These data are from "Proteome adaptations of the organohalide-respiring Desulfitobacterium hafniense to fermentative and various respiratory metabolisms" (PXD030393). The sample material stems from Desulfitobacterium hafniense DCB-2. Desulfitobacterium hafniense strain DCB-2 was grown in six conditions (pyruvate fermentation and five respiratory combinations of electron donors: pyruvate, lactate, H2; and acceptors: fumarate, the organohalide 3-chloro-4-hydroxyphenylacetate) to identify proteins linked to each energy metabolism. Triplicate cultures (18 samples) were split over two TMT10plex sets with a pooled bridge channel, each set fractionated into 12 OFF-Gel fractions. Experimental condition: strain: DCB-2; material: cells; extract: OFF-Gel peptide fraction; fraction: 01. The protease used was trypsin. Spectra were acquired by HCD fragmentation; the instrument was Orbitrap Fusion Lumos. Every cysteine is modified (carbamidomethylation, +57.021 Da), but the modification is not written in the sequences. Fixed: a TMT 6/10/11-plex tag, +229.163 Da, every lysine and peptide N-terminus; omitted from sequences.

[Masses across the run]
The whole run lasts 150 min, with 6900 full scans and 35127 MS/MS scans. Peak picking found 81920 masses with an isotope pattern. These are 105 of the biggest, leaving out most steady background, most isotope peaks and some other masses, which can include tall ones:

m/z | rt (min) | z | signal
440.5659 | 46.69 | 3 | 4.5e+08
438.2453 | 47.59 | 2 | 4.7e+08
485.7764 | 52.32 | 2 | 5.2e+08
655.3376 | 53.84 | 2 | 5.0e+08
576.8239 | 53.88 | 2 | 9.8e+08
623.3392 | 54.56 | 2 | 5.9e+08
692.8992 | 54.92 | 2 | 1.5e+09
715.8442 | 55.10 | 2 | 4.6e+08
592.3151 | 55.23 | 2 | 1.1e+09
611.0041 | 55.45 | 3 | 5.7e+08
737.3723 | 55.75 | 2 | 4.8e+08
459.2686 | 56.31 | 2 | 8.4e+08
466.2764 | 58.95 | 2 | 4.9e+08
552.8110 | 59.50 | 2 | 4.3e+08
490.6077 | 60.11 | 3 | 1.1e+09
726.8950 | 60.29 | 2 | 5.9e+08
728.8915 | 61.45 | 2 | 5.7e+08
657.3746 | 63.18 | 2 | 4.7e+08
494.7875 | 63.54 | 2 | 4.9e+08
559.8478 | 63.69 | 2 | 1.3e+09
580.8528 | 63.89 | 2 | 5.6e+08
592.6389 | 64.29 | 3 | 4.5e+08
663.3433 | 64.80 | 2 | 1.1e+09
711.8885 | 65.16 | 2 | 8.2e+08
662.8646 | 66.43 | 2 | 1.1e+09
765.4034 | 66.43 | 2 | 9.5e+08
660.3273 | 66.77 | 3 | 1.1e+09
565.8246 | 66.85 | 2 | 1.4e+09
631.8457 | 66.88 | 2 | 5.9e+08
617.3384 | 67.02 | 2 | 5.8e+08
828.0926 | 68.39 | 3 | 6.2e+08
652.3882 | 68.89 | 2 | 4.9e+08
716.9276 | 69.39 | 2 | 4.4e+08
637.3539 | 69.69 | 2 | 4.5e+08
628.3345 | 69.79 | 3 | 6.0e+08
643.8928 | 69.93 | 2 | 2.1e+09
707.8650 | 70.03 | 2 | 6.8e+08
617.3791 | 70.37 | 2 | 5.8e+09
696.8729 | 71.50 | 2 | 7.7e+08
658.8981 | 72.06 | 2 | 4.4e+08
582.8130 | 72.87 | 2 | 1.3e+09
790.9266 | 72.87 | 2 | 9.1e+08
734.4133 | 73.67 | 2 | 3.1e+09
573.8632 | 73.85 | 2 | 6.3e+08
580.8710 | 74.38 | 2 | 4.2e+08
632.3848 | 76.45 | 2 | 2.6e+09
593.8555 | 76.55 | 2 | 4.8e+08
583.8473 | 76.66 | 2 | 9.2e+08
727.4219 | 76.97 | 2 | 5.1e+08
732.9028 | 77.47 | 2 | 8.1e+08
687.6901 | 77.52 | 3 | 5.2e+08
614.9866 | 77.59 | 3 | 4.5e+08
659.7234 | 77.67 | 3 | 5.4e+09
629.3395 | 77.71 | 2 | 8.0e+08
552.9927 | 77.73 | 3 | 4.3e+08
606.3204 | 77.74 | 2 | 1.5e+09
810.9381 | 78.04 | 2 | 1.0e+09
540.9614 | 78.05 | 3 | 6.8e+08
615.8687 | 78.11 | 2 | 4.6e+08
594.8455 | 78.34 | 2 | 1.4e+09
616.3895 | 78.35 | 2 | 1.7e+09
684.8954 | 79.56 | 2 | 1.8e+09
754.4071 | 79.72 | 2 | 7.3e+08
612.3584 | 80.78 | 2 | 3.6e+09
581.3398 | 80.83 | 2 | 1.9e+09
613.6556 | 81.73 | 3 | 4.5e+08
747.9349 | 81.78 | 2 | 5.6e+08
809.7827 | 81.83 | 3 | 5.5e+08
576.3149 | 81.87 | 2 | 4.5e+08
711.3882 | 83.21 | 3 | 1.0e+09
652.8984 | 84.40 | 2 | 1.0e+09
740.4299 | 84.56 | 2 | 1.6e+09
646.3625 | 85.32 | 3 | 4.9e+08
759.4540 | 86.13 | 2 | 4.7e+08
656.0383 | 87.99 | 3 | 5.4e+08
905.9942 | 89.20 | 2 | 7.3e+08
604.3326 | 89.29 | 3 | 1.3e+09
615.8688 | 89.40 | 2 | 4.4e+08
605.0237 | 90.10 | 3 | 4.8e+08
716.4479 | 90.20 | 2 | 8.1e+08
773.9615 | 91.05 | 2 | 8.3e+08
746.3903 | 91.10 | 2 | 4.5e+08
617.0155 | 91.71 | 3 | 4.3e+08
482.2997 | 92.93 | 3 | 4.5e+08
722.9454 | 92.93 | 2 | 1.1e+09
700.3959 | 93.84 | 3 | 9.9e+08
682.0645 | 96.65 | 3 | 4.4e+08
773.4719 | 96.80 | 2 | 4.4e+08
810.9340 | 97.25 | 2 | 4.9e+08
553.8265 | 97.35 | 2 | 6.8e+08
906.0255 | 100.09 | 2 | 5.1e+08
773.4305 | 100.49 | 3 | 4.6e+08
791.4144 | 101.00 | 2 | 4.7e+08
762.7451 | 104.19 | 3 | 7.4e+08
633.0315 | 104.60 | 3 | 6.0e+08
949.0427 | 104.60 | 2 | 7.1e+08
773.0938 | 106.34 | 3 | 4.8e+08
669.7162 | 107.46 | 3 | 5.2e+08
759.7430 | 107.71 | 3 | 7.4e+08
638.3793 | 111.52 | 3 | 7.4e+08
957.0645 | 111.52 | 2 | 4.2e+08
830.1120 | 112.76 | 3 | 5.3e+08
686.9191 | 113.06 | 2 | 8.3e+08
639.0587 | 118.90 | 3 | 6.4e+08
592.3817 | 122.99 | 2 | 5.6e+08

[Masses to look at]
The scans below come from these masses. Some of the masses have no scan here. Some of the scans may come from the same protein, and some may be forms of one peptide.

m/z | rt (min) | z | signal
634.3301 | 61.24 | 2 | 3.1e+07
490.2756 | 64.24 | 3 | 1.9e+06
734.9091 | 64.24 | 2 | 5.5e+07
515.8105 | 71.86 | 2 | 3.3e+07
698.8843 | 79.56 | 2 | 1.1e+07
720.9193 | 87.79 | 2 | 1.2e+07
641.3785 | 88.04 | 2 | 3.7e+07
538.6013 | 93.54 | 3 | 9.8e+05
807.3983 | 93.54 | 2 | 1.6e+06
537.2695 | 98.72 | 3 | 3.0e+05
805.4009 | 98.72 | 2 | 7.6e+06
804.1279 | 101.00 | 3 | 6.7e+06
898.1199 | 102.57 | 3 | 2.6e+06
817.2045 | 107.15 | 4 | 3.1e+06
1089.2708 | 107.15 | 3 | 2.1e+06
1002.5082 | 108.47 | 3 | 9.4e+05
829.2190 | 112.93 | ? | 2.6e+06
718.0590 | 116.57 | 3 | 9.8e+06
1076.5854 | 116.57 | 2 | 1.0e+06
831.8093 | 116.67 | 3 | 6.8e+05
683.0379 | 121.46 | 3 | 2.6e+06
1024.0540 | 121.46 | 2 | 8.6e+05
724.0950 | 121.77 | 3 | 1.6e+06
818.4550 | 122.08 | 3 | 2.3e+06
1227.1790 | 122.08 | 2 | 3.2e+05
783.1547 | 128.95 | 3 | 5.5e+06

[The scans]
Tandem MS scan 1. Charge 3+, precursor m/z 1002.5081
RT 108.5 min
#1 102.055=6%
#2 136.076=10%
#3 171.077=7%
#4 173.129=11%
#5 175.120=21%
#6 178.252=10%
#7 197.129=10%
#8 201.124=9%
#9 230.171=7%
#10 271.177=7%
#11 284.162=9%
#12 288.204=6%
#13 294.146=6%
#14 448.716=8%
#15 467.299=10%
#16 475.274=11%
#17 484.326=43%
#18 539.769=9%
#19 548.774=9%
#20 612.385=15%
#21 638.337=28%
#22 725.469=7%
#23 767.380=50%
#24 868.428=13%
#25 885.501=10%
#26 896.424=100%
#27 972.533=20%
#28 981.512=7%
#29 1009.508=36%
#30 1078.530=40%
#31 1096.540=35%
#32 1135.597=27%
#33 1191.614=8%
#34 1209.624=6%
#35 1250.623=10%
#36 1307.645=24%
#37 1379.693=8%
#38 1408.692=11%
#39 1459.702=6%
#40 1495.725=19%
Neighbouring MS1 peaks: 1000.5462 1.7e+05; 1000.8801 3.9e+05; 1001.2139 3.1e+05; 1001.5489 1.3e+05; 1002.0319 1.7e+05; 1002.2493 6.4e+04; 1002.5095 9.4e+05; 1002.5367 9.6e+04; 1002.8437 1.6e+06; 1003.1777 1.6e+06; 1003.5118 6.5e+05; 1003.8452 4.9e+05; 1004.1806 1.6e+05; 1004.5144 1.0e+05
Peak identities: 175.120 y(1), 288.204 y(2), 484.326 y(4), 612.385 y(5), 725.469 y(6), 885.501 y(7), 972.533 y(8), 1135.597 y(9), 1250.623 y(10), 1307.645 y(11), 1408.692 y(12), 1495.725 y(13), 475.274 b(3), 638.337 b(4), 767.380 b(5), 896.424 b(6), 1009.508 b(7), 1096.540 b(8), 1209.624 b(9), 271.177 y(2)-NH3, 467.299 y(4)-NH3, 1078.530 b(8)-H2O, 1191.614 b(9)-H2O, 1379.693 b(11)-H2O, 868.428 a(6), 981.512 a(7), 173.129 IS-CO internal, 197.129 PV internal, 201.124 IS internal, 102.055 imm(E), 136.076 imm(Y), 230.171 whole tag
Proposed sequence: STGYEEISLTSLSTGDYSCIQPVIR - 99%
Source protein: Radical SAM domain protein (Dhaf_4341, B8FUS6)

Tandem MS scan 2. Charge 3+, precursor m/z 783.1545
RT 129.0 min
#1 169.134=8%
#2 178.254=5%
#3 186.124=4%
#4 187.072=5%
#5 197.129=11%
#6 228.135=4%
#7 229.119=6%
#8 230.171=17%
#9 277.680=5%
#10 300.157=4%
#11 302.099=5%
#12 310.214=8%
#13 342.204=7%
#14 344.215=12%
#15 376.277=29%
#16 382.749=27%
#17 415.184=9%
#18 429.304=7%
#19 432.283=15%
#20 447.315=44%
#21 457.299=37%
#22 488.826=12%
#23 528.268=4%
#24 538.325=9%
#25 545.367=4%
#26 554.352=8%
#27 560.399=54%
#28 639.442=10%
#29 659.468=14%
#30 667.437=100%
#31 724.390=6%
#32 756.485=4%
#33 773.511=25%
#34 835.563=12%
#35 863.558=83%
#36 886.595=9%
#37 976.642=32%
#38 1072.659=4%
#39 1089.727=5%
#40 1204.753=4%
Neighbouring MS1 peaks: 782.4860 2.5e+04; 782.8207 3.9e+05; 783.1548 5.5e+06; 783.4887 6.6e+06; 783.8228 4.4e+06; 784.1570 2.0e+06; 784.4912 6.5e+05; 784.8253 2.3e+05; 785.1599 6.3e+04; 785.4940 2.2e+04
Peak identities: 376.277 y(1), 447.315 y(2), 560.399 y(3), 659.468 y(4), 773.511 y(5), 886.595 y(6), 1072.659 y(8), 344.215 b(1), 457.299 b(2), 554.352 b(3), 667.437 b(4), 863.558 b(6), 976.642 b(7), 1089.727 b(8), 1204.753 b(9), 756.485 y(5)-NH3, 429.304 a(2), 639.442 a(4), 835.563 a(6), 169.134 PV-CO internal, 187.072 DA internal, 197.129 PV internal, 228.135 LN internal, 229.119 LD internal, 300.157 LDA internal, 302.099 DAD internal, 310.214 LPV internal, 342.204 ILD internal, 415.184 LDAD internal, 538.325 PVILD internal, 230.171 whole tag
Proposed sequence: NLPLPVILDADALNVLAK - 99%
Source protein: Bifunctional NAD(P)H-hydrate repair enzyme (nnrD, B8G279)

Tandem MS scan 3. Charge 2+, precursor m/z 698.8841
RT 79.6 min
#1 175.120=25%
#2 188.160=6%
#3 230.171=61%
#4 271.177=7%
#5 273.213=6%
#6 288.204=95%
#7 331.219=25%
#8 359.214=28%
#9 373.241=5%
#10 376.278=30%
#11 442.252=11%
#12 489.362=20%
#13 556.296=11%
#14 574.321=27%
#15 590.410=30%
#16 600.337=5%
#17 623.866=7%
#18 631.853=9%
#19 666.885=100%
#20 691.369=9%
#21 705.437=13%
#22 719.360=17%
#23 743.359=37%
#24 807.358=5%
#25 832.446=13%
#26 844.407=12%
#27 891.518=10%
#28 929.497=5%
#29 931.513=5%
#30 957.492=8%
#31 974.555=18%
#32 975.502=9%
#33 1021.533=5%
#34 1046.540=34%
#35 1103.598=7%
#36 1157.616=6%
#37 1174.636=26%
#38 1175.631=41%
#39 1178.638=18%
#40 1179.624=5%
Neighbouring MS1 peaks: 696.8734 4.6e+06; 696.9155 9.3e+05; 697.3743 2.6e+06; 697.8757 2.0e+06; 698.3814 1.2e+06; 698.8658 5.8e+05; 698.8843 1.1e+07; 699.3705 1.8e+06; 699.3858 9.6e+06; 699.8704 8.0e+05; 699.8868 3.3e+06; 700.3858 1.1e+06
Peak identities: 376.278 y(1), 489.362 y(2), 590.410 y(3), 705.437 y(4), 891.518 y(5), 359.214 b(1), 807.358 b(4), 974.555 y(6)-CH4SO, 1021.533 y(6)-NH3, 442.252 b(2)-CH4SO, 743.359 b(4)-CH4SO, 844.407 b(5)-CH4SO, 957.492 b(6)-CH4SO, 331.219 a(1), 666.885 parent-CH4SO++, 230.171 whole tag
Proposed sequence: EM[+15.9949]WDTLK - 99%
Source protein: Binding-protein-dependent transport systems inner membrane component (Dhaf_0455, B8G1Z9)

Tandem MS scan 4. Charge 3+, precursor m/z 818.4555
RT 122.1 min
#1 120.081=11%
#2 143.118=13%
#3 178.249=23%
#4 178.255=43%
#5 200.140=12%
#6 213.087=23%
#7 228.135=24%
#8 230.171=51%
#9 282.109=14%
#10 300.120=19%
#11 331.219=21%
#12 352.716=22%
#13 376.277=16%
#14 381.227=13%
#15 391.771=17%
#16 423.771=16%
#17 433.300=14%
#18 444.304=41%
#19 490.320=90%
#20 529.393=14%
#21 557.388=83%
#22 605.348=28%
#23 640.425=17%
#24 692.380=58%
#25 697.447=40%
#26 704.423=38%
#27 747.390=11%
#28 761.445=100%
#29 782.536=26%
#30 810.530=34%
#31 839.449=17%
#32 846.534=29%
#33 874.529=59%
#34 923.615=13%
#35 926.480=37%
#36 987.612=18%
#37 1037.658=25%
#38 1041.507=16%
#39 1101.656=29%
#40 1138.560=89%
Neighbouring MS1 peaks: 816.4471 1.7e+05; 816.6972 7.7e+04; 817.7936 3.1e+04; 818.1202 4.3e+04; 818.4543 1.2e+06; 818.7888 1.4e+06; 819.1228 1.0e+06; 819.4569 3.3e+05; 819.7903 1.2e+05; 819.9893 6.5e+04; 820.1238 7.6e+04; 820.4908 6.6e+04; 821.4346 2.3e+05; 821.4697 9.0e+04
Peak identities: 376.277 y(1), 433.300 y(2), 490.320 y(3), 605.348 y(4), 692.380 y(5), 839.449 y(6), 926.480 y(7), 1041.507 y(8), 1138.560 y(9), 331.219 b(1), 444.304 b(2), 557.388 b(3), 704.423 b(4), 761.445 b(5), 874.529 b(6), 987.612 b(7), 1101.656 b(8), 640.425 b(4)-CH4SO, 697.447 b(5)-CH4SO, 810.530 b(6)-CH4SO, 923.615 b(7)-CH4SO, 1037.658 b(8)-CH4SO, 529.393 a(3), 846.534 a(6), 200.140 LN-CO internal, 213.087 PD internal, 228.135 LN internal, 282.109 PDS-H2O internal, 300.120 PDS internal, 120.081 imm(F), 230.171 whole tag
Proposed sequence: TLIM[+15.9949]GILNLTPDSFSDGGK - 99%
Source protein: Dihydropteroate synthase (Dhaf_0151, B8FZD6)

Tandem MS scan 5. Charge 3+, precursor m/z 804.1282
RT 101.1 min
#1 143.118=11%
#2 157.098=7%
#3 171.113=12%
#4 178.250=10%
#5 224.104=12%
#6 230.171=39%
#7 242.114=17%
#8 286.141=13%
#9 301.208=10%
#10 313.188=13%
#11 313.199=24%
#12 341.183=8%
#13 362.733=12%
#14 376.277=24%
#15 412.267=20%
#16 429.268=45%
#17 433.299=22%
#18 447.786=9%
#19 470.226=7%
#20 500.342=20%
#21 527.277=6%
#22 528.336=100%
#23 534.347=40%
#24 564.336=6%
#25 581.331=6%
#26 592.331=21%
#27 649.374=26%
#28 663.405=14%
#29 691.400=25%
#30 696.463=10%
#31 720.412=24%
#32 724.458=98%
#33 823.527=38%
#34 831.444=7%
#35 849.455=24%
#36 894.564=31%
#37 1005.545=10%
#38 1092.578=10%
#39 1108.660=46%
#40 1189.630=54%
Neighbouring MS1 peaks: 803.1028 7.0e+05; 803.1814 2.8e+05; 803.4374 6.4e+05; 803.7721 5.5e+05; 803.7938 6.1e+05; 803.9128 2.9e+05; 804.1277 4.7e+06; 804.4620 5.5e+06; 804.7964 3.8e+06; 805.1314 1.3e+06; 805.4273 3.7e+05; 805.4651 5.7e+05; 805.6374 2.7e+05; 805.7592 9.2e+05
Peak identities: 376.277 y(1), 433.299 y(2), 534.347 y(3), 649.374 y(4), 720.412 y(5), 849.455 y(6), 1005.545 y(8), 1092.578 y(9), 1189.630 y(10), 301.208 b(1), 429.268 b(2), 528.336 b(3), 724.458 b(5), 823.527 b(6), 894.564 b(7), 1108.660 b(9), 831.444 y(6)-H2O, 500.342 a(3), 696.463 a(5), 143.118 VA-CO internal, 157.098 GV internal, 171.113 VA internal, 224.104 PSG-H2O internal, 242.114 PSG internal, 286.141 AVD internal, 341.183 PSGV internal, 470.226 PSGVE internal, 581.331 PVVAVD internal, 230.171 whole tag
Proposed sequence: AQVPVVAVDIPSGVEADTGK - 99%
Source protein: Bifunctional NAD(P)H-hydrate repair enzyme (nnrD, B8G279)

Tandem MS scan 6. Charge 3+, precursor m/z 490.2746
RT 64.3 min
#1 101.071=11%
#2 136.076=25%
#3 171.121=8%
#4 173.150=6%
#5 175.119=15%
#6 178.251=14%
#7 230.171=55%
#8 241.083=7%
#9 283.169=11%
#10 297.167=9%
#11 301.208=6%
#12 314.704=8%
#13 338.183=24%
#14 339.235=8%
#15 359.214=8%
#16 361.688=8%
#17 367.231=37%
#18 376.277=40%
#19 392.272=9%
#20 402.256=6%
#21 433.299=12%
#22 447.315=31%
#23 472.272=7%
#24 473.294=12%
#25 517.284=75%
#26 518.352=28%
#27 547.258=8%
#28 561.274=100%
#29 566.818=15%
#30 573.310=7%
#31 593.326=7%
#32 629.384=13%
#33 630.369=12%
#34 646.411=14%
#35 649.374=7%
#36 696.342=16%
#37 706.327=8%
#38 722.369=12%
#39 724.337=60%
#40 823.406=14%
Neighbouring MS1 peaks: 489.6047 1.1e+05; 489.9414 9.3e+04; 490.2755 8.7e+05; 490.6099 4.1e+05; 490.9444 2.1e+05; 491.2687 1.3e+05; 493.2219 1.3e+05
Peak identities: 376.277 y(1), 447.315 y(2), 518.352 y(3), 646.411 y(4), 359.214 b(1), 561.274 b(3), 724.337 b(4), 823.406 b(5), 629.384 y(4)-NH3, 706.327 b(4)-H2O, 696.342 a(4), 101.071 imm(Q), 136.076 imm(Y), 230.171 whole tag
Proposed sequence: ESDYVQAAK - 99%
Source protein: Binding-protein-dependent transport systems inner membrane component (Dhaf_0455, B8G1Z9)

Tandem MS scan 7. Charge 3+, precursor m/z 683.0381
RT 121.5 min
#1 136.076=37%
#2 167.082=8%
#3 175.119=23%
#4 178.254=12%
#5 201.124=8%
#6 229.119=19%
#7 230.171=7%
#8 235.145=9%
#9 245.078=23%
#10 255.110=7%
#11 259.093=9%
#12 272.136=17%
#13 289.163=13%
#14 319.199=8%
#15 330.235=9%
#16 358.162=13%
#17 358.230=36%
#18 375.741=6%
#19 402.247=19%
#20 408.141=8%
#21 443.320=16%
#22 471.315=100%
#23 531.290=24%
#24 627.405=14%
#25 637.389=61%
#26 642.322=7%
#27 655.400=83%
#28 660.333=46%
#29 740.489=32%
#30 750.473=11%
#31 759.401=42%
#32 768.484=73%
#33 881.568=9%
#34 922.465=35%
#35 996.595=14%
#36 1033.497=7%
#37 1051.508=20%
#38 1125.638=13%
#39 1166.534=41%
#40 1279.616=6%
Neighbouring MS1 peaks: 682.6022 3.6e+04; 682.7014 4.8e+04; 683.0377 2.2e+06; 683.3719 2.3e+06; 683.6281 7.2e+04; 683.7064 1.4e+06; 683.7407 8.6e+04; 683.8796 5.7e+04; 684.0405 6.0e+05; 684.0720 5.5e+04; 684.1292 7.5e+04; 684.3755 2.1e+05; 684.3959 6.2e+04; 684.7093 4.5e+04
Peak identities: 175.119 y(1), 289.163 y(2), 402.247 y(3), 531.290 y(4), 660.333 y(5), 759.401 y(6), 922.465 y(7), 1051.508 y(8), 1166.534 y(9), 1279.616 y(10), 358.230 b(2), 471.315 b(3), 655.400 b(5), 768.484 b(6), 881.568 b(7), 996.595 b(8), 1125.638 b(9), 272.136 y(2)-NH3, 642.322 y(5)-H2O, 1033.497 y(8)-H2O, 637.389 b(5)-H2O, 750.473 b(6)-H2O, 330.235 a(2), 443.320 a(3), 627.405 a(5), 740.489 a(6), 201.124 SL internal, 229.119 ID internal, 245.078 DE internal, 259.093 EE internal, 358.162 IDE internal, 408.141 DEY internal, 136.076 imm(Y), 230.171 whole tag
Proposed sequence: GALPSLIDEYVEEINR - 99%
Source protein: Bifunctional NAD(P)H-hydrate repair enzyme (nnrD, B8G279)

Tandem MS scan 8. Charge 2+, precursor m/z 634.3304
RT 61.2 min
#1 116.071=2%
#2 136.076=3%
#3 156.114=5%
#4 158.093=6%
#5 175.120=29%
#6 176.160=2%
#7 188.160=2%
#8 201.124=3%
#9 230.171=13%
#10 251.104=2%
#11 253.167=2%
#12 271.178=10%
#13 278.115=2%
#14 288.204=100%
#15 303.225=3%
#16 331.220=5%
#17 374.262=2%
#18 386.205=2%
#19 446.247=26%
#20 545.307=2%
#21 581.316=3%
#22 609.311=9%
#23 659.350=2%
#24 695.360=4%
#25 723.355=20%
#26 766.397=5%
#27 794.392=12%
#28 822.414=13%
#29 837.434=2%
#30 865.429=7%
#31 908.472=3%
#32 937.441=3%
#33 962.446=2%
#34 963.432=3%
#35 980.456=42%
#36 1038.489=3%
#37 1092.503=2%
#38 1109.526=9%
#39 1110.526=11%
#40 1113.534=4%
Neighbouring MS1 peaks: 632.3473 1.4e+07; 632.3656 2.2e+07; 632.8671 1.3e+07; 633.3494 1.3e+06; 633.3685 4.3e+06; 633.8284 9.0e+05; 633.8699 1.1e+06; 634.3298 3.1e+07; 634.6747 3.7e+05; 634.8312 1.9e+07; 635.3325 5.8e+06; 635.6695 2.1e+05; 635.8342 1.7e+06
Peak identities: 175.120 y(1), 288.204 y(2), 545.307 y(5), 659.350 y(6), 822.414 y(7), 937.441 y(8), 331.220 b(1), 446.247 b(2), 609.311 b(3), 723.355 b(4), 794.392 b(5), 865.429 b(6), 980.456 b(7), 158.093 y(1)-NH3, 271.178 y(2)-NH3, 386.205 y(3)-NH3, 962.446 b(7)-H2O, 963.432 b(7)-NH3, 303.225 a(1), 581.316 a(3), 695.360 a(4), 766.397 a(5), 837.434 a(6), 278.115 YN internal, 136.076 imm(Y), 230.171 whole tag
Proposed sequence: TDYNAADIR - 99%
Source protein: Radical SAM domain protein (Dhaf_4341, B8FUS6)

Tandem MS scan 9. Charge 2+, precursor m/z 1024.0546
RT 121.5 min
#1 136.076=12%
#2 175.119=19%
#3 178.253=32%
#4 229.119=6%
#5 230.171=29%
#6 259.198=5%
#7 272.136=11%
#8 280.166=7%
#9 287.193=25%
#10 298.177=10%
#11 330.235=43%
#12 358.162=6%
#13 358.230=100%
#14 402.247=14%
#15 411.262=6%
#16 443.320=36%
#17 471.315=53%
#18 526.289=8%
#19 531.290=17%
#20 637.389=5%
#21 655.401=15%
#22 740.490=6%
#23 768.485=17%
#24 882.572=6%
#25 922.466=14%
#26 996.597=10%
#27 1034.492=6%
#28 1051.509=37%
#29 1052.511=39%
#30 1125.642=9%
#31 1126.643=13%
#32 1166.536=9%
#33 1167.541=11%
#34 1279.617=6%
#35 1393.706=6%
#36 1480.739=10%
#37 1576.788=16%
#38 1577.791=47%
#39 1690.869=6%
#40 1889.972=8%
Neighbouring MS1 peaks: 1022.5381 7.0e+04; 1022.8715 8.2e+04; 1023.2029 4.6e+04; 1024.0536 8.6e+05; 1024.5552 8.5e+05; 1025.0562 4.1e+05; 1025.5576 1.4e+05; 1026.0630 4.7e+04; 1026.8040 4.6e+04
The same neutral mass as scan 7, at another charge and at about the same time. Recurring here: that scan's b(9), y(1), y(3), y(4), y(7), y(8), y(9) and y(10).
Peak identities: 175.119 y(1), 402.247 y(3), 531.290 y(4), 922.466 y(7), 1051.509 y(8), 1166.536 y(9), 1279.617 y(10), 1576.788 y(13), 287.193 b(1), 358.230 b(2), 471.315 b(3), 655.401 b(5), 768.485 b(6), 996.597 b(8), 1125.642 b(9), 272.136 y(2)-NH3, 1034.492 y(8)-NH3, 637.389 b(5)-H2O, 259.198 a(1), 330.235 a(2), 443.320 a(3), 740.490 a(6), 229.119 ID internal, 280.166 LPS-H2O internal, 298.177 LPS internal, 358.162 IDE internal, 411.262 LPSL internal, 526.289 PSLID internal, 136.076 imm(Y), 230.171 whole tag, 1052.511 y(8) isotope, 1167.541 y(9) isotope
Proposed sequence: GALPSLIDEYVEEINR - 99%
Source protein: Bifunctional NAD(P)H-hydrate repair enzyme (nnrD, B8G279)

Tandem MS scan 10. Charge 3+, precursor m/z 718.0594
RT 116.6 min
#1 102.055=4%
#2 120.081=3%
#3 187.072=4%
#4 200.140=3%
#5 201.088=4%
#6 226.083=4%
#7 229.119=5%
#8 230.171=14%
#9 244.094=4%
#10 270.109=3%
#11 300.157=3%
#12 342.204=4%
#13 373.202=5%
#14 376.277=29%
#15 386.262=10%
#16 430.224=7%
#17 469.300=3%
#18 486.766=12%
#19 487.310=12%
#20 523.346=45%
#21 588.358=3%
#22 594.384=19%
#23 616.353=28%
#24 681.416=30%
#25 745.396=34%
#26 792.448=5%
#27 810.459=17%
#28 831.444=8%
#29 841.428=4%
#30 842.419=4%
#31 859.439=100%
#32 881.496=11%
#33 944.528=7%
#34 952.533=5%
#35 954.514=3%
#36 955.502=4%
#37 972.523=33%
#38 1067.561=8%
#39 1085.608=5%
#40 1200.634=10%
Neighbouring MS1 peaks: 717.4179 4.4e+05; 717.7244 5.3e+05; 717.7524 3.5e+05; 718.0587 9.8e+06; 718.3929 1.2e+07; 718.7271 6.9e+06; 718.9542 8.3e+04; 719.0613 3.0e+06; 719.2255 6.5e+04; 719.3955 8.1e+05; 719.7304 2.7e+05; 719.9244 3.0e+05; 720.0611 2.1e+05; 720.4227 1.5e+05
Peak identities: 376.277 y(1), 523.346 y(2), 594.384 y(3), 681.416 y(4), 810.459 y(5), 881.496 y(6), 952.533 y(7), 1067.561 y(8), 386.262 b(2), 487.310 b(3), 616.353 b(4), 745.396 b(5), 859.439 b(6), 972.523 b(7), 1085.608 b(8), 1200.634 b(9), 792.448 y(5)-H2O, 469.300 b(3)-H2O, 841.428 b(6)-H2O, 842.419 b(6)-NH3, 954.514 b(7)-H2O, 955.502 b(7)-NH3, 588.358 a(4), 831.444 a(6), 944.528 a(7), 187.072 DA internal, 201.088 AE internal, 226.083 EN-H2O internal, 229.119 LD internal, 244.094 EN internal, 300.157 LDA internal, 342.204 LLD internal, 102.055 imm(E), 120.081 imm(F), 230.171 whole tag
Proposed sequence: GVTEENLLDAAESAFK - 99%
Source protein: Radical SAM domain protein (Dhaf_4341, B8FUS6)

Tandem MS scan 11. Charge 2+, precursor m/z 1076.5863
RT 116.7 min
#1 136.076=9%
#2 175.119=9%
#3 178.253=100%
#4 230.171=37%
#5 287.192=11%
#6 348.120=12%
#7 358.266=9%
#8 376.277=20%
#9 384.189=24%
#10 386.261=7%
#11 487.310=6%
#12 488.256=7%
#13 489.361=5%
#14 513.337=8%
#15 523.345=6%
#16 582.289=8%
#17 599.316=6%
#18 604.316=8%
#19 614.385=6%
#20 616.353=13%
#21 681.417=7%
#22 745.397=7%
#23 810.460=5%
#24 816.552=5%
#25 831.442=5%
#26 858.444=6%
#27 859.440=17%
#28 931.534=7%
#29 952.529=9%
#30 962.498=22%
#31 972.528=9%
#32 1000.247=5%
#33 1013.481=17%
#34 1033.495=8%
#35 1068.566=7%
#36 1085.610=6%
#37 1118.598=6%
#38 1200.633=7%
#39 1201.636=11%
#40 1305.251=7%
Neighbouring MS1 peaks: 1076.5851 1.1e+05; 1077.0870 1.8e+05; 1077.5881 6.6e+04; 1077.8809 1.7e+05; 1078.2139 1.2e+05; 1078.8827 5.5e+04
The same neutral mass as scan 10, at another charge and at about the same time. Recurring here: that scan's b(7), b(8), b(9), y(1), y(2), y(4), y(5) and y(7).
Peak identities: 376.277 y(1), 523.345 y(2), 681.417 y(4), 810.460 y(5), 952.529 y(7), 287.192 b(1), 386.261 b(2), 487.310 b(3), 616.353 b(4), 745.397 b(5), 859.440 b(6), 972.528 b(7), 1085.610 b(8), 1200.633 b(9), 358.266 a(2), 831.442 a(6), 230.171 whole tag
Proposed sequence: GVTEENLLDAAESAFK - 99%
Source protein: Radical SAM domain protein (Dhaf_4341, B8FUS6)

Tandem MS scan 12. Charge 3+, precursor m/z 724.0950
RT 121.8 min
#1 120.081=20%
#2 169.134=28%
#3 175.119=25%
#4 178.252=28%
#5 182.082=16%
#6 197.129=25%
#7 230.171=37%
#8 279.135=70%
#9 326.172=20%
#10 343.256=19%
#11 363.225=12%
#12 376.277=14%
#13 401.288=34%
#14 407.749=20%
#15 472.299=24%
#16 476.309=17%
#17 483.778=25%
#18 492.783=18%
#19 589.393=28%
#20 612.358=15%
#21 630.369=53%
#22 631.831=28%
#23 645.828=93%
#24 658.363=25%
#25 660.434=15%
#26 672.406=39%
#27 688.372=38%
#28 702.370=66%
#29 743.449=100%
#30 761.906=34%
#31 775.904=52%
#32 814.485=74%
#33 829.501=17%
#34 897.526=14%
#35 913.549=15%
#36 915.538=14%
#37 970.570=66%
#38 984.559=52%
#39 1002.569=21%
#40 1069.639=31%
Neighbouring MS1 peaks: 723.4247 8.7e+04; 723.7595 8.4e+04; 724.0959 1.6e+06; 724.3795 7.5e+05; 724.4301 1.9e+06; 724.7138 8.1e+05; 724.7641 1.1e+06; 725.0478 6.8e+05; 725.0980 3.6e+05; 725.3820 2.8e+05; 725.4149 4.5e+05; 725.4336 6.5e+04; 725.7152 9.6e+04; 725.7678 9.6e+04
Peak identities: 175.119 y(1), 401.288 y(3), 672.406 y(6), 913.549 y(9), 970.570 y(10), 1069.639 y(11), 343.256 b(1), 472.299 b(2), 630.369 b(4), 743.449 b(5), 814.485 b(6), 915.538 b(7), 1002.569 b(8), 612.358 b(4)-H2O, 897.526 b(7)-H2O, 984.559 b(8)-H2O, 230.171 whole tag
Proposed sequence: LEGTLATSVVGVAAGVDILR - 98%
Source protein: Dihydropteroate synthase (Dhaf_0151, B8FZD6)

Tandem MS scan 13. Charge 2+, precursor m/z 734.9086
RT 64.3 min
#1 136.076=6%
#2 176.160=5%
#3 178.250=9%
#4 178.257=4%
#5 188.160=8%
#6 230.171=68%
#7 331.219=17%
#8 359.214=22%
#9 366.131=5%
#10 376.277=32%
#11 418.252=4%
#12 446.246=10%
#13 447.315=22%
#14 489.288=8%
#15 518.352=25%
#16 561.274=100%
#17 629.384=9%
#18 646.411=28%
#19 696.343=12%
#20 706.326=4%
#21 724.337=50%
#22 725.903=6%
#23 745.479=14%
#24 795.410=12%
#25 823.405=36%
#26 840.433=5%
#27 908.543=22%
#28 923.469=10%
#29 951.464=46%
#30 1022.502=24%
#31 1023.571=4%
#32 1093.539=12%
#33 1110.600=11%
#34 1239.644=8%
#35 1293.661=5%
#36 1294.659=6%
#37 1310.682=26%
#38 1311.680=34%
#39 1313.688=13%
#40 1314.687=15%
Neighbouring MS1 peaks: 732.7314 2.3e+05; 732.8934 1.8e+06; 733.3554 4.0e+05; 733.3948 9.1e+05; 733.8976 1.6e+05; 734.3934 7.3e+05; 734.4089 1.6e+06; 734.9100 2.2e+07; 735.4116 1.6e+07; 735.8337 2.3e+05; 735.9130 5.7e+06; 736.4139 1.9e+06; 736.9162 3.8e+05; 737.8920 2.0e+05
The same neutral mass as scan 6, in a different charge state and at about the same time. Shared peaks include scan 6's b(1), b(3), b(4), b(5), y(1), y(2), y(3) and y(4).
Peak identities: 376.277 y(1), 447.315 y(2), 518.352 y(3), 646.411 y(4), 745.479 y(5), 908.543 y(6), 1023.571 y(7), 1110.600 y(8), 359.214 b(1), 446.246 b(2), 561.274 b(3), 724.337 b(4), 823.405 b(5), 951.464 b(6), 1022.502 b(7), 1093.539 b(8), 629.384 y(4)-NH3, 706.326 b(4)-H2O, 331.219 a(1), 418.252 a(2), 696.343 a(4), 795.410 a(5), 923.469 a(6), 725.903 parent-H2O++, 366.131 SDY internal, 136.076 imm(Y), 230.171 whole tag
Proposed sequence: ESDYVQAAK - 99%
Source protein: Binding-protein-dependent transport systems inner membrane component (Dhaf_0455, B8G1Z9)

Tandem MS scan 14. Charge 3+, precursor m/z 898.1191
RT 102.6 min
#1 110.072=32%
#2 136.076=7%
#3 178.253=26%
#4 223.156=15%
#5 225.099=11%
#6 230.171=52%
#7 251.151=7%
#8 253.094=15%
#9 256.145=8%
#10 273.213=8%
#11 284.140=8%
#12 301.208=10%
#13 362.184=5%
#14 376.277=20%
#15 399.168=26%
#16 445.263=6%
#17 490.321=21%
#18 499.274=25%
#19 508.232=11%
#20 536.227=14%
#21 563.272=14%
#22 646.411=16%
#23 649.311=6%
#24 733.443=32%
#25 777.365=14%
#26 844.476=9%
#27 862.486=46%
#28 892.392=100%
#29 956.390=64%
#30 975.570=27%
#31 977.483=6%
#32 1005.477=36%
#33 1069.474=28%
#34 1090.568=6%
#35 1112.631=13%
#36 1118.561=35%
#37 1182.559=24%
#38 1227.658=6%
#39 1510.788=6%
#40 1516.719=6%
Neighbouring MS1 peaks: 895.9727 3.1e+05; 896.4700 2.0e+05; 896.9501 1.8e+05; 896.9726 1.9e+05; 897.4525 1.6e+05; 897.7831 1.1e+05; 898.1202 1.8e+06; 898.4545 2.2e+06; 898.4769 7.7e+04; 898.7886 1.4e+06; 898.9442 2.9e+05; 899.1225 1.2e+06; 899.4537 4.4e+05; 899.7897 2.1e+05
Peak identities: 376.277 y(1), 490.321 y(2), 646.411 y(4), 733.443 y(5), 862.486 y(6), 975.570 y(7), 1112.631 y(8), 1227.658 y(9), 1510.788 y(11), 301.208 b(1), 563.272 b(3), 956.390 b(6), 1069.474 b(7), 1182.559 b(8), 844.476 y(6)-H2O, 499.274 b(3)-CH4SO, 777.365 b(5)-CH4SO, 892.392 b(6)-CH4SO, 1005.477 b(7)-CH4SO, 1118.561 b(8)-CH4SO, 1516.719 b(11)-CH4SO, 273.213 a(1), 223.156 HI-CO internal, 225.099 DH-CO internal, 251.151 HI internal, 253.094 DH internal, 256.145 PW-CO internal, 284.140 PW internal, 399.168 PWD internal, 536.227 PWDH internal, 649.311 PWDHI internal, 110.072 imm(H), 136.076 imm(Y), 230.171 whole tag
Proposed sequence: AM[+15.9949]DYDDILPWDHIESGVNK - 99%
Source protein: Radical SAM domain protein (Dhaf_4341, B8FUS6)

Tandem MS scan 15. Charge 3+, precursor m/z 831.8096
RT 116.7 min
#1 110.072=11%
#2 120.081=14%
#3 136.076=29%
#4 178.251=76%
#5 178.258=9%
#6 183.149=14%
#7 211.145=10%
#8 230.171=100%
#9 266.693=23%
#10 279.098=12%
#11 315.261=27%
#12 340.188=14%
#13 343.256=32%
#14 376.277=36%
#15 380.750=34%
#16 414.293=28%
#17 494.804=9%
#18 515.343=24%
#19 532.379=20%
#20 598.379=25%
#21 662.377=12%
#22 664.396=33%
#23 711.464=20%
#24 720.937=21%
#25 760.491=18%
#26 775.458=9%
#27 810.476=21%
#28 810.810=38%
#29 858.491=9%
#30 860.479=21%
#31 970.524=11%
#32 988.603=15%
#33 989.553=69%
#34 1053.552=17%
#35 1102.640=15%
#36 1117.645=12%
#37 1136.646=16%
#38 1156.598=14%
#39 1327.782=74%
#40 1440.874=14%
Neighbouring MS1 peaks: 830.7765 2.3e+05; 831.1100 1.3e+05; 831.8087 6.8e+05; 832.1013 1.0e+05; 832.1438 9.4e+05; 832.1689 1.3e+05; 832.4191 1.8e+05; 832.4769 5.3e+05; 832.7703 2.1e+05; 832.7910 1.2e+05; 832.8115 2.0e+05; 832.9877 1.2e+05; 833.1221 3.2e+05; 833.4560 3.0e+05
Peak identities: none
Proposed sequence: no reliable match

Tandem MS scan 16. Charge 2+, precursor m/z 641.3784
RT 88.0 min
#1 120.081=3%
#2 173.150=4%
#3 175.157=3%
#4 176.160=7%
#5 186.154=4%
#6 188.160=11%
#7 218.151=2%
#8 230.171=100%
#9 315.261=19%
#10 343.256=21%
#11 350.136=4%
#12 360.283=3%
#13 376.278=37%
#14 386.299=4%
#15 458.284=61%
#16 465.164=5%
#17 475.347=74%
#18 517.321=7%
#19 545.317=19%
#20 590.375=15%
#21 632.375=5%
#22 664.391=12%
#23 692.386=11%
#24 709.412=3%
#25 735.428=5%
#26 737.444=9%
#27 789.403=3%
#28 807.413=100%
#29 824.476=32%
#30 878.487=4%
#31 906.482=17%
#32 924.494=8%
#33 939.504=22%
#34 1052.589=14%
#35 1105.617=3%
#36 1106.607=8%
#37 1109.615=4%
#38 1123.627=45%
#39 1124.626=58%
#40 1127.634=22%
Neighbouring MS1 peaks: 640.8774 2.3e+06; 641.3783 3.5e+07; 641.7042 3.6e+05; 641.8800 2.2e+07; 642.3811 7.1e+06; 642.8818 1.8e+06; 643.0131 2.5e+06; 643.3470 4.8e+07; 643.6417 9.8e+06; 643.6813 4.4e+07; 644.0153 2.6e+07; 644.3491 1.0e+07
Peak identities: 376.278 y(1), 475.347 y(2), 590.375 y(3), 737.444 y(4), 824.476 y(5), 939.504 y(6), 343.256 b(1), 458.284 b(2), 545.317 b(3), 692.386 b(4), 807.413 b(5), 906.482 b(6), 789.403 b(5)-H2O, 315.261 a(1), 517.321 a(3), 664.391 a(4), 878.487 a(6), 632.375 parent-H2O++, 350.136 DSF internal, 465.164 DSFD internal, 120.081 imm(F), 230.171 whole tag
Proposed sequence: LDSFDVK - 99%
Source protein: Radical SAM domain protein (Dhaf_4341, B8FUS6)

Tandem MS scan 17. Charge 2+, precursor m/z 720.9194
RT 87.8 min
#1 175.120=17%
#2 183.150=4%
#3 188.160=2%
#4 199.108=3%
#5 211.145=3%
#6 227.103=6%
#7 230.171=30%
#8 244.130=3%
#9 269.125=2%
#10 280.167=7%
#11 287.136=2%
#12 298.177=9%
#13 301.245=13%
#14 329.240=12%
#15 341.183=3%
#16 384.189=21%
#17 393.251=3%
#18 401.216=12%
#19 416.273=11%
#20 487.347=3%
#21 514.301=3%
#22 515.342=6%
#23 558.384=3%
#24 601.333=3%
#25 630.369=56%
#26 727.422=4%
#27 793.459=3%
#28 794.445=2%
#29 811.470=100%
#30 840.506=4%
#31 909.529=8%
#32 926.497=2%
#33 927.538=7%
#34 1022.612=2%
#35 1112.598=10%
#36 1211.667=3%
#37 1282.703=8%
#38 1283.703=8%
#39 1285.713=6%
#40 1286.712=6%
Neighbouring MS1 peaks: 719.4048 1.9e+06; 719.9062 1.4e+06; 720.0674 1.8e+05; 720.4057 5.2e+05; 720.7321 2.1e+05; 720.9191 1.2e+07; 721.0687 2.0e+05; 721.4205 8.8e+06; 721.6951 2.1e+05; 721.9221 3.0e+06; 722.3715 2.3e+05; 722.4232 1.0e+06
Peak identities: 175.120 y(1), 401.216 y(3), 514.301 y(4), 601.333 y(5), 811.470 y(7), 926.497 y(8), 1112.598 y(10), 329.240 b(1), 416.273 b(2), 515.342 b(3), 630.369 b(4), 727.422 b(5), 840.506 b(6), 927.538 b(7), 287.136 y(2)-NH3, 384.189 y(3)-NH3, 793.459 y(7)-H2O, 794.445 y(7)-NH3, 909.529 b(7)-H2O, 1022.612 b(8)-H2O, 301.245 a(1), 487.347 a(3), 183.150 PI-CO internal, 199.108 PE-CO internal, 211.145 PI internal, 227.103 PE internal, 280.167 PIS-H2O internal, 298.177 PIS internal, 230.171 whole tag
Proposed sequence: VSVDPISIPER - 99%
Source protein: Bifunctional NAD(P)H-hydrate repair enzyme (nnrD, B8G279)

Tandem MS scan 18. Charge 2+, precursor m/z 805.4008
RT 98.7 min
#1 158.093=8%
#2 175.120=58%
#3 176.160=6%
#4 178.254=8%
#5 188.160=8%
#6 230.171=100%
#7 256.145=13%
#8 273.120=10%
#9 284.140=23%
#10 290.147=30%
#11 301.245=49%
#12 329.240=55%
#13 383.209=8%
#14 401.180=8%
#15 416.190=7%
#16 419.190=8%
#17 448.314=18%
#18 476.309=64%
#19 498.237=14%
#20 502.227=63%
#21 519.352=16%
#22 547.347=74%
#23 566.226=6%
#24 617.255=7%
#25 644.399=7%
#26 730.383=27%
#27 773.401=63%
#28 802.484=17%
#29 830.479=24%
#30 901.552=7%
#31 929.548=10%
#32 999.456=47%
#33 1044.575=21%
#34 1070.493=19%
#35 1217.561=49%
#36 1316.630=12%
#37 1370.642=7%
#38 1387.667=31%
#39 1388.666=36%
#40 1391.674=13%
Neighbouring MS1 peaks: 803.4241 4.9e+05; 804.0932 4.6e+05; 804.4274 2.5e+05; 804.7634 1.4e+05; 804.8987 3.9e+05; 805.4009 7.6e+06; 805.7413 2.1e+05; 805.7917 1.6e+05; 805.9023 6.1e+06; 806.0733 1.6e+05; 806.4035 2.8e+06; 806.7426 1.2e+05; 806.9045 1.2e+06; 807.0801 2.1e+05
Peak identities: 175.120 y(1), 290.147 y(2), 419.190 y(3), 566.226 y(4), 329.240 b(1), 476.309 b(2), 547.347 b(3), 644.399 b(4), 830.479 b(5), 929.548 b(6), 1044.575 b(7), 158.093 y(1)-NH3, 273.120 y(2)-NH3, 401.180 y(3)-H2O, 502.227 y(4)-CH4SO, 617.255 y(5)-CH4SO, 999.456 y(8)-CH4SO, 1070.493 y(9)-CH4SO, 1217.561 y(10)-CH4SO, 301.245 a(1), 448.314 a(2), 519.352 a(3), 802.484 a(5), 901.552 a(6), 773.401 parent-CH4SO++, 256.145 PW-CO internal, 284.140 PW internal, 383.209 PWV internal, 498.237 PWVD internal, 230.171 whole tag
Proposed sequence: VFAPWVDM[+15.9949]EDR - 99%
Source protein: Radical SAM domain protein (Dhaf_4341, B8FUS6)

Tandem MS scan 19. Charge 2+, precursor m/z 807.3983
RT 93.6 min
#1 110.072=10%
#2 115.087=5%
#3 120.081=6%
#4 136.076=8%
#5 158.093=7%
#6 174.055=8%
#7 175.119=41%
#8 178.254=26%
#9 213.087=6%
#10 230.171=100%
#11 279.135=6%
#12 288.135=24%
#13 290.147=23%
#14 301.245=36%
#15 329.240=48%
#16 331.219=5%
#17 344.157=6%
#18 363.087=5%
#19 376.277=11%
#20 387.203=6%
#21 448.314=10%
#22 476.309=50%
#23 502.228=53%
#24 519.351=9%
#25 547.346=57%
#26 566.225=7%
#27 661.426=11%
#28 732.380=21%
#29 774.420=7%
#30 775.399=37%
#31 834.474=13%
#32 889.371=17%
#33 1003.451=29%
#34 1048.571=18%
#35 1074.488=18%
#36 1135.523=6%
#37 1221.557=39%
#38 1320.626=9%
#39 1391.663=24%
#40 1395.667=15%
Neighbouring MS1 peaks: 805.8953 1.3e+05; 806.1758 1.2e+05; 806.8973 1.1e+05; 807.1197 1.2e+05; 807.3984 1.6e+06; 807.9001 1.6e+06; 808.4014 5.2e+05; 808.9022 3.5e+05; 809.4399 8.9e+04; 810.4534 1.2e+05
Compared with scan 18, this peptide measures about 3.99 Da heavier. The peaks in common include that scan's b(1), b(2), b(3), y(1), y(2) and y(4). Moved by the same mass: that scan's b(5) to 834.474, b(7) to 1048.571.
Peak identities: 175.119 y(1), 290.147 y(2), 566.225 y(4), 329.240 b(1), 476.309 b(2), 547.346 b(3), 834.474 b(5), 1048.571 b(7), 158.093 y(1)-NH3, 502.228 y(4)-CH4SO, 1003.451 y(8)-CH4SO, 1074.488 y(9)-CH4SO, 1221.557 y(10)-CH4SO, 301.245 a(1), 448.314 a(2), 519.351 a(3), 775.399 parent-CH4SO++, 387.203 PW[+3.9949]V internal, 120.081 imm(F), 230.171 whole tag
Proposed sequence: VFAPW[+3.9949]VDM[+15.9949]EDR - 90%
Source protein: Radical SAM domain protein (Dhaf_4341, B8FUS6)

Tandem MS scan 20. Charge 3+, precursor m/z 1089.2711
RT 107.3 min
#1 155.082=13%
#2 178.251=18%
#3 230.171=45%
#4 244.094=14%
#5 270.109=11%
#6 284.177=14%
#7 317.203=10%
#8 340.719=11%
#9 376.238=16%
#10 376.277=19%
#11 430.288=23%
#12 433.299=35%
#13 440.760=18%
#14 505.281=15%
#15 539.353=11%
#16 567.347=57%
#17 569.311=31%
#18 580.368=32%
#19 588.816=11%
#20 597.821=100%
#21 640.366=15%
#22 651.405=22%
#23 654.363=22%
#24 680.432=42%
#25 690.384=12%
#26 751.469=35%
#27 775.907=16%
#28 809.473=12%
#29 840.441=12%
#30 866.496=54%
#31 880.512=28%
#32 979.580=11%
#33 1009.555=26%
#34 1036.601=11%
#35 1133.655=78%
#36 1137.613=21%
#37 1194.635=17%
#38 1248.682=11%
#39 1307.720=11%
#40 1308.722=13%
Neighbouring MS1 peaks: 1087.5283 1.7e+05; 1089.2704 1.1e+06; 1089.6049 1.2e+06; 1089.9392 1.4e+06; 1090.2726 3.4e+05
Peak identities: 376.277 y(1), 433.299 y(2), 580.368 y(3), 651.405 y(4), 809.473 y(6), 866.496 y(7), 979.580 y(8), 1036.601 y(9), 1133.655 y(10), 1248.682 y(11), 317.203 b(1), 430.288 b(2), 567.347 b(3), 284.177 b(3)++, 680.432 b(4), 340.719 b(4)++, 751.469 b(5), 376.238 b(5)++, 880.512 b(6), 440.760 b(6)++, 1009.555 b(7), 505.281 b(7)++, 1137.613 b(8), 569.311 b(8)++, 1194.635 b(9), 597.821 b(9)++, 1307.720 b(10), 654.363 b(10)++, 775.907 b(13)++, 588.816 b(9)-H2O++, 539.353 a(3), 155.082 PG internal, 244.094 DQ internal, 270.109 DPG internal, 230.171 whole tag, 1308.722 b(10) isotope
Proposed sequence: SIHLAEEQGLAGDQIIIDPGIGGTAFGK - 99%
Source protein: Dihydropteroate synthase (Dhaf_0151, B8FZD6)

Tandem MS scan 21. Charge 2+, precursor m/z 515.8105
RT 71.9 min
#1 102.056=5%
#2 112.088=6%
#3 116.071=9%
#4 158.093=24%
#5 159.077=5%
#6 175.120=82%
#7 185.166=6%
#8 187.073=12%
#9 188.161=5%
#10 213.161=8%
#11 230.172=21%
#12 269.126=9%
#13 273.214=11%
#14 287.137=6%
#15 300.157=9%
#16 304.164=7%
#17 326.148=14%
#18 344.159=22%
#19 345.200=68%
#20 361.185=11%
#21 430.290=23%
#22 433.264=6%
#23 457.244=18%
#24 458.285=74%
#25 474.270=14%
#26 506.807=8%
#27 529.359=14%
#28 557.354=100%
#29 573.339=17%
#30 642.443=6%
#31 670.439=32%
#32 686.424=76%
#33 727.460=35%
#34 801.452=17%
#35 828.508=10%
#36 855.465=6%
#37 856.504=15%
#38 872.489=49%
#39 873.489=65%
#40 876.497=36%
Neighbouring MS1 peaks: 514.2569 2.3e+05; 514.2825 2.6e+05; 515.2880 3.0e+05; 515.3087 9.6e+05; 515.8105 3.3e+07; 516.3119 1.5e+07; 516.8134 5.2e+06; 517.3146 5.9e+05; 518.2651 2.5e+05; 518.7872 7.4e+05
Peak identities: 175.120 y(1), 304.164 y(2), 361.185 y(3), 474.270 y(4), 573.339 y(5), 686.424 y(6), 345.200 b(1), 458.285 b(2), 557.354 b(3), 670.439 b(4), 727.460 b(5), 856.504 b(6), 158.093 y(1)-NH3, 287.137 y(2)-NH3, 344.159 y(3)-NH3, 457.244 y(4)-NH3, 430.290 a(2), 529.359 a(3), 642.443 a(4), 828.508 a(6), 506.807 parent-H2O++, 159.077 GE-CO internal, 185.166 IV-CO internal, 187.073 GE internal, 213.161 IV internal, 300.157 LGE internal, 102.056 imm(E), 112.088 imm(R-NH3), 230.172 whole tag
Proposed sequence: DIVLGER - 99%
Source protein: Dihydropteroate synthase (Dhaf_0151, B8FZD6)

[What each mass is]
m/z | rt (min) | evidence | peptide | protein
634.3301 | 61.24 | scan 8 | TDYNAADIR | Radical SAM domain protein (B8FUS6)
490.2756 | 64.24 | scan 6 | ESDYVQAAK | Binding-protein-dependent transport systems inner membrane component (B8G1Z9)
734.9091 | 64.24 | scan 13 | ESDYVQAAK | Binding-protein-dependent transport systems inner membrane component (B8G1Z9)
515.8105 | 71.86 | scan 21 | DIVLGER | Dihydropteroate synthase (B8FZD6)
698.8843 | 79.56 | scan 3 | EM[+15.9949]WDTLK | Binding-protein-dependent transport systems inner membrane component (B8G1Z9)
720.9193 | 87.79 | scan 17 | VSVDPISIPER | nnrD
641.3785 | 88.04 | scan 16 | LDSFDVK | Radical SAM domain protein (B8FUS6)
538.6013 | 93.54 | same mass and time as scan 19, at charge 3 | VFAPW[+3.9949]VDM[+15.9949]EDR | Radical SAM domain protein (B8FUS6)
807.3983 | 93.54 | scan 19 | VFAPW[+3.9949]VDM[+15.9949]EDR | Radical SAM domain protein (B8FUS6)
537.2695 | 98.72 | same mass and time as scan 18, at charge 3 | VFAPWVDM[+15.9949]EDR | Radical SAM domain protein (B8FUS6)
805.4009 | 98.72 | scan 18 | VFAPWVDM[+15.9949]EDR | Radical SAM domain protein (B8FUS6)
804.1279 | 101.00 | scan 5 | AQVPVVAVDIPSGVEADTGK | nnrD
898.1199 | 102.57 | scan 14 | AM[+15.9949]DYDDILPWDHIESGVNK | Radical SAM domain protein (B8FUS6)
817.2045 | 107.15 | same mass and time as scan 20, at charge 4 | SIHLAEEQGLAGDQIIIDPGIGGTAFGK | Dihydropteroate synthase (B8FZD6)
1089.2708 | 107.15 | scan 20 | SIHLAEEQGLAGDQIIIDPGIGGTAFGK | Dihydropteroate synthase (B8FZD6)
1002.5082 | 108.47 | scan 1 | STGYEEISLTSLSTGDYSCIQPVIR | Radical SAM domain protein (B8FUS6)
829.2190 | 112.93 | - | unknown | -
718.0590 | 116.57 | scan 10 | GVTEENLLDAAESAFK | Radical SAM domain protein (B8FUS6)
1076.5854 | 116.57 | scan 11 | GVTEENLLDAAESAFK | Radical SAM domain protein (B8FUS6)
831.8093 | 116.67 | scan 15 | unknown | -
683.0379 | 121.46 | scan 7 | GALPSLIDEYVEEINR | nnrD
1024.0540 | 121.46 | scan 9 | GALPSLIDEYVEEINR | nnrD
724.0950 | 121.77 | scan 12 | LEGTLATSVVGVAAGVDILR | Dihydropteroate synthase (B8FZD6)
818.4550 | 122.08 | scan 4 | TLIM[+15.9949]GILNLTPDSFSDGGK | Dihydropteroate synthase (B8FZD6)
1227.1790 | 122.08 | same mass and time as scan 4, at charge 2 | TLIM[+15.9949]GILNLTPDSFSDGGK | Dihydropteroate synthase (B8FZD6)
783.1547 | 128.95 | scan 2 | NLPLPVILDADALNVLAK | nnrD

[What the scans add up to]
- Scans 1, 8, 10, 11, 14, 16, 18 and 19: 6 peptides of Radical SAM domain protein (Dhaf_4341, B8FUS6). These scans cover residues 2-10, 80-90, 308-332, 352-358, 389-404 and 559-577 of its 618 residues.
- Scans 2, 5, 7, 9 and 17: 4 peptides of Bifunctional NAD(P)H-hydrate repair enzyme (nnrD, B8G279). These scans cover residues 144-179, 212-222 and 355-372 of its 521 residues.
- Scans 3, 6 and 13: 2 peptides of Binding-protein-dependent transport systems inner membrane component (Dhaf_0455, B8G1Z9). These scans cover residues 28-34 and 197-205 of its 309 residues.
- Scans 4, 12, 20 and 21: 4 peptides of Dihydropteroate synthase (Dhaf_0151, B8FZD6). These scans cover residues 134-159, 288-315 and 359-378 of its 407 residues.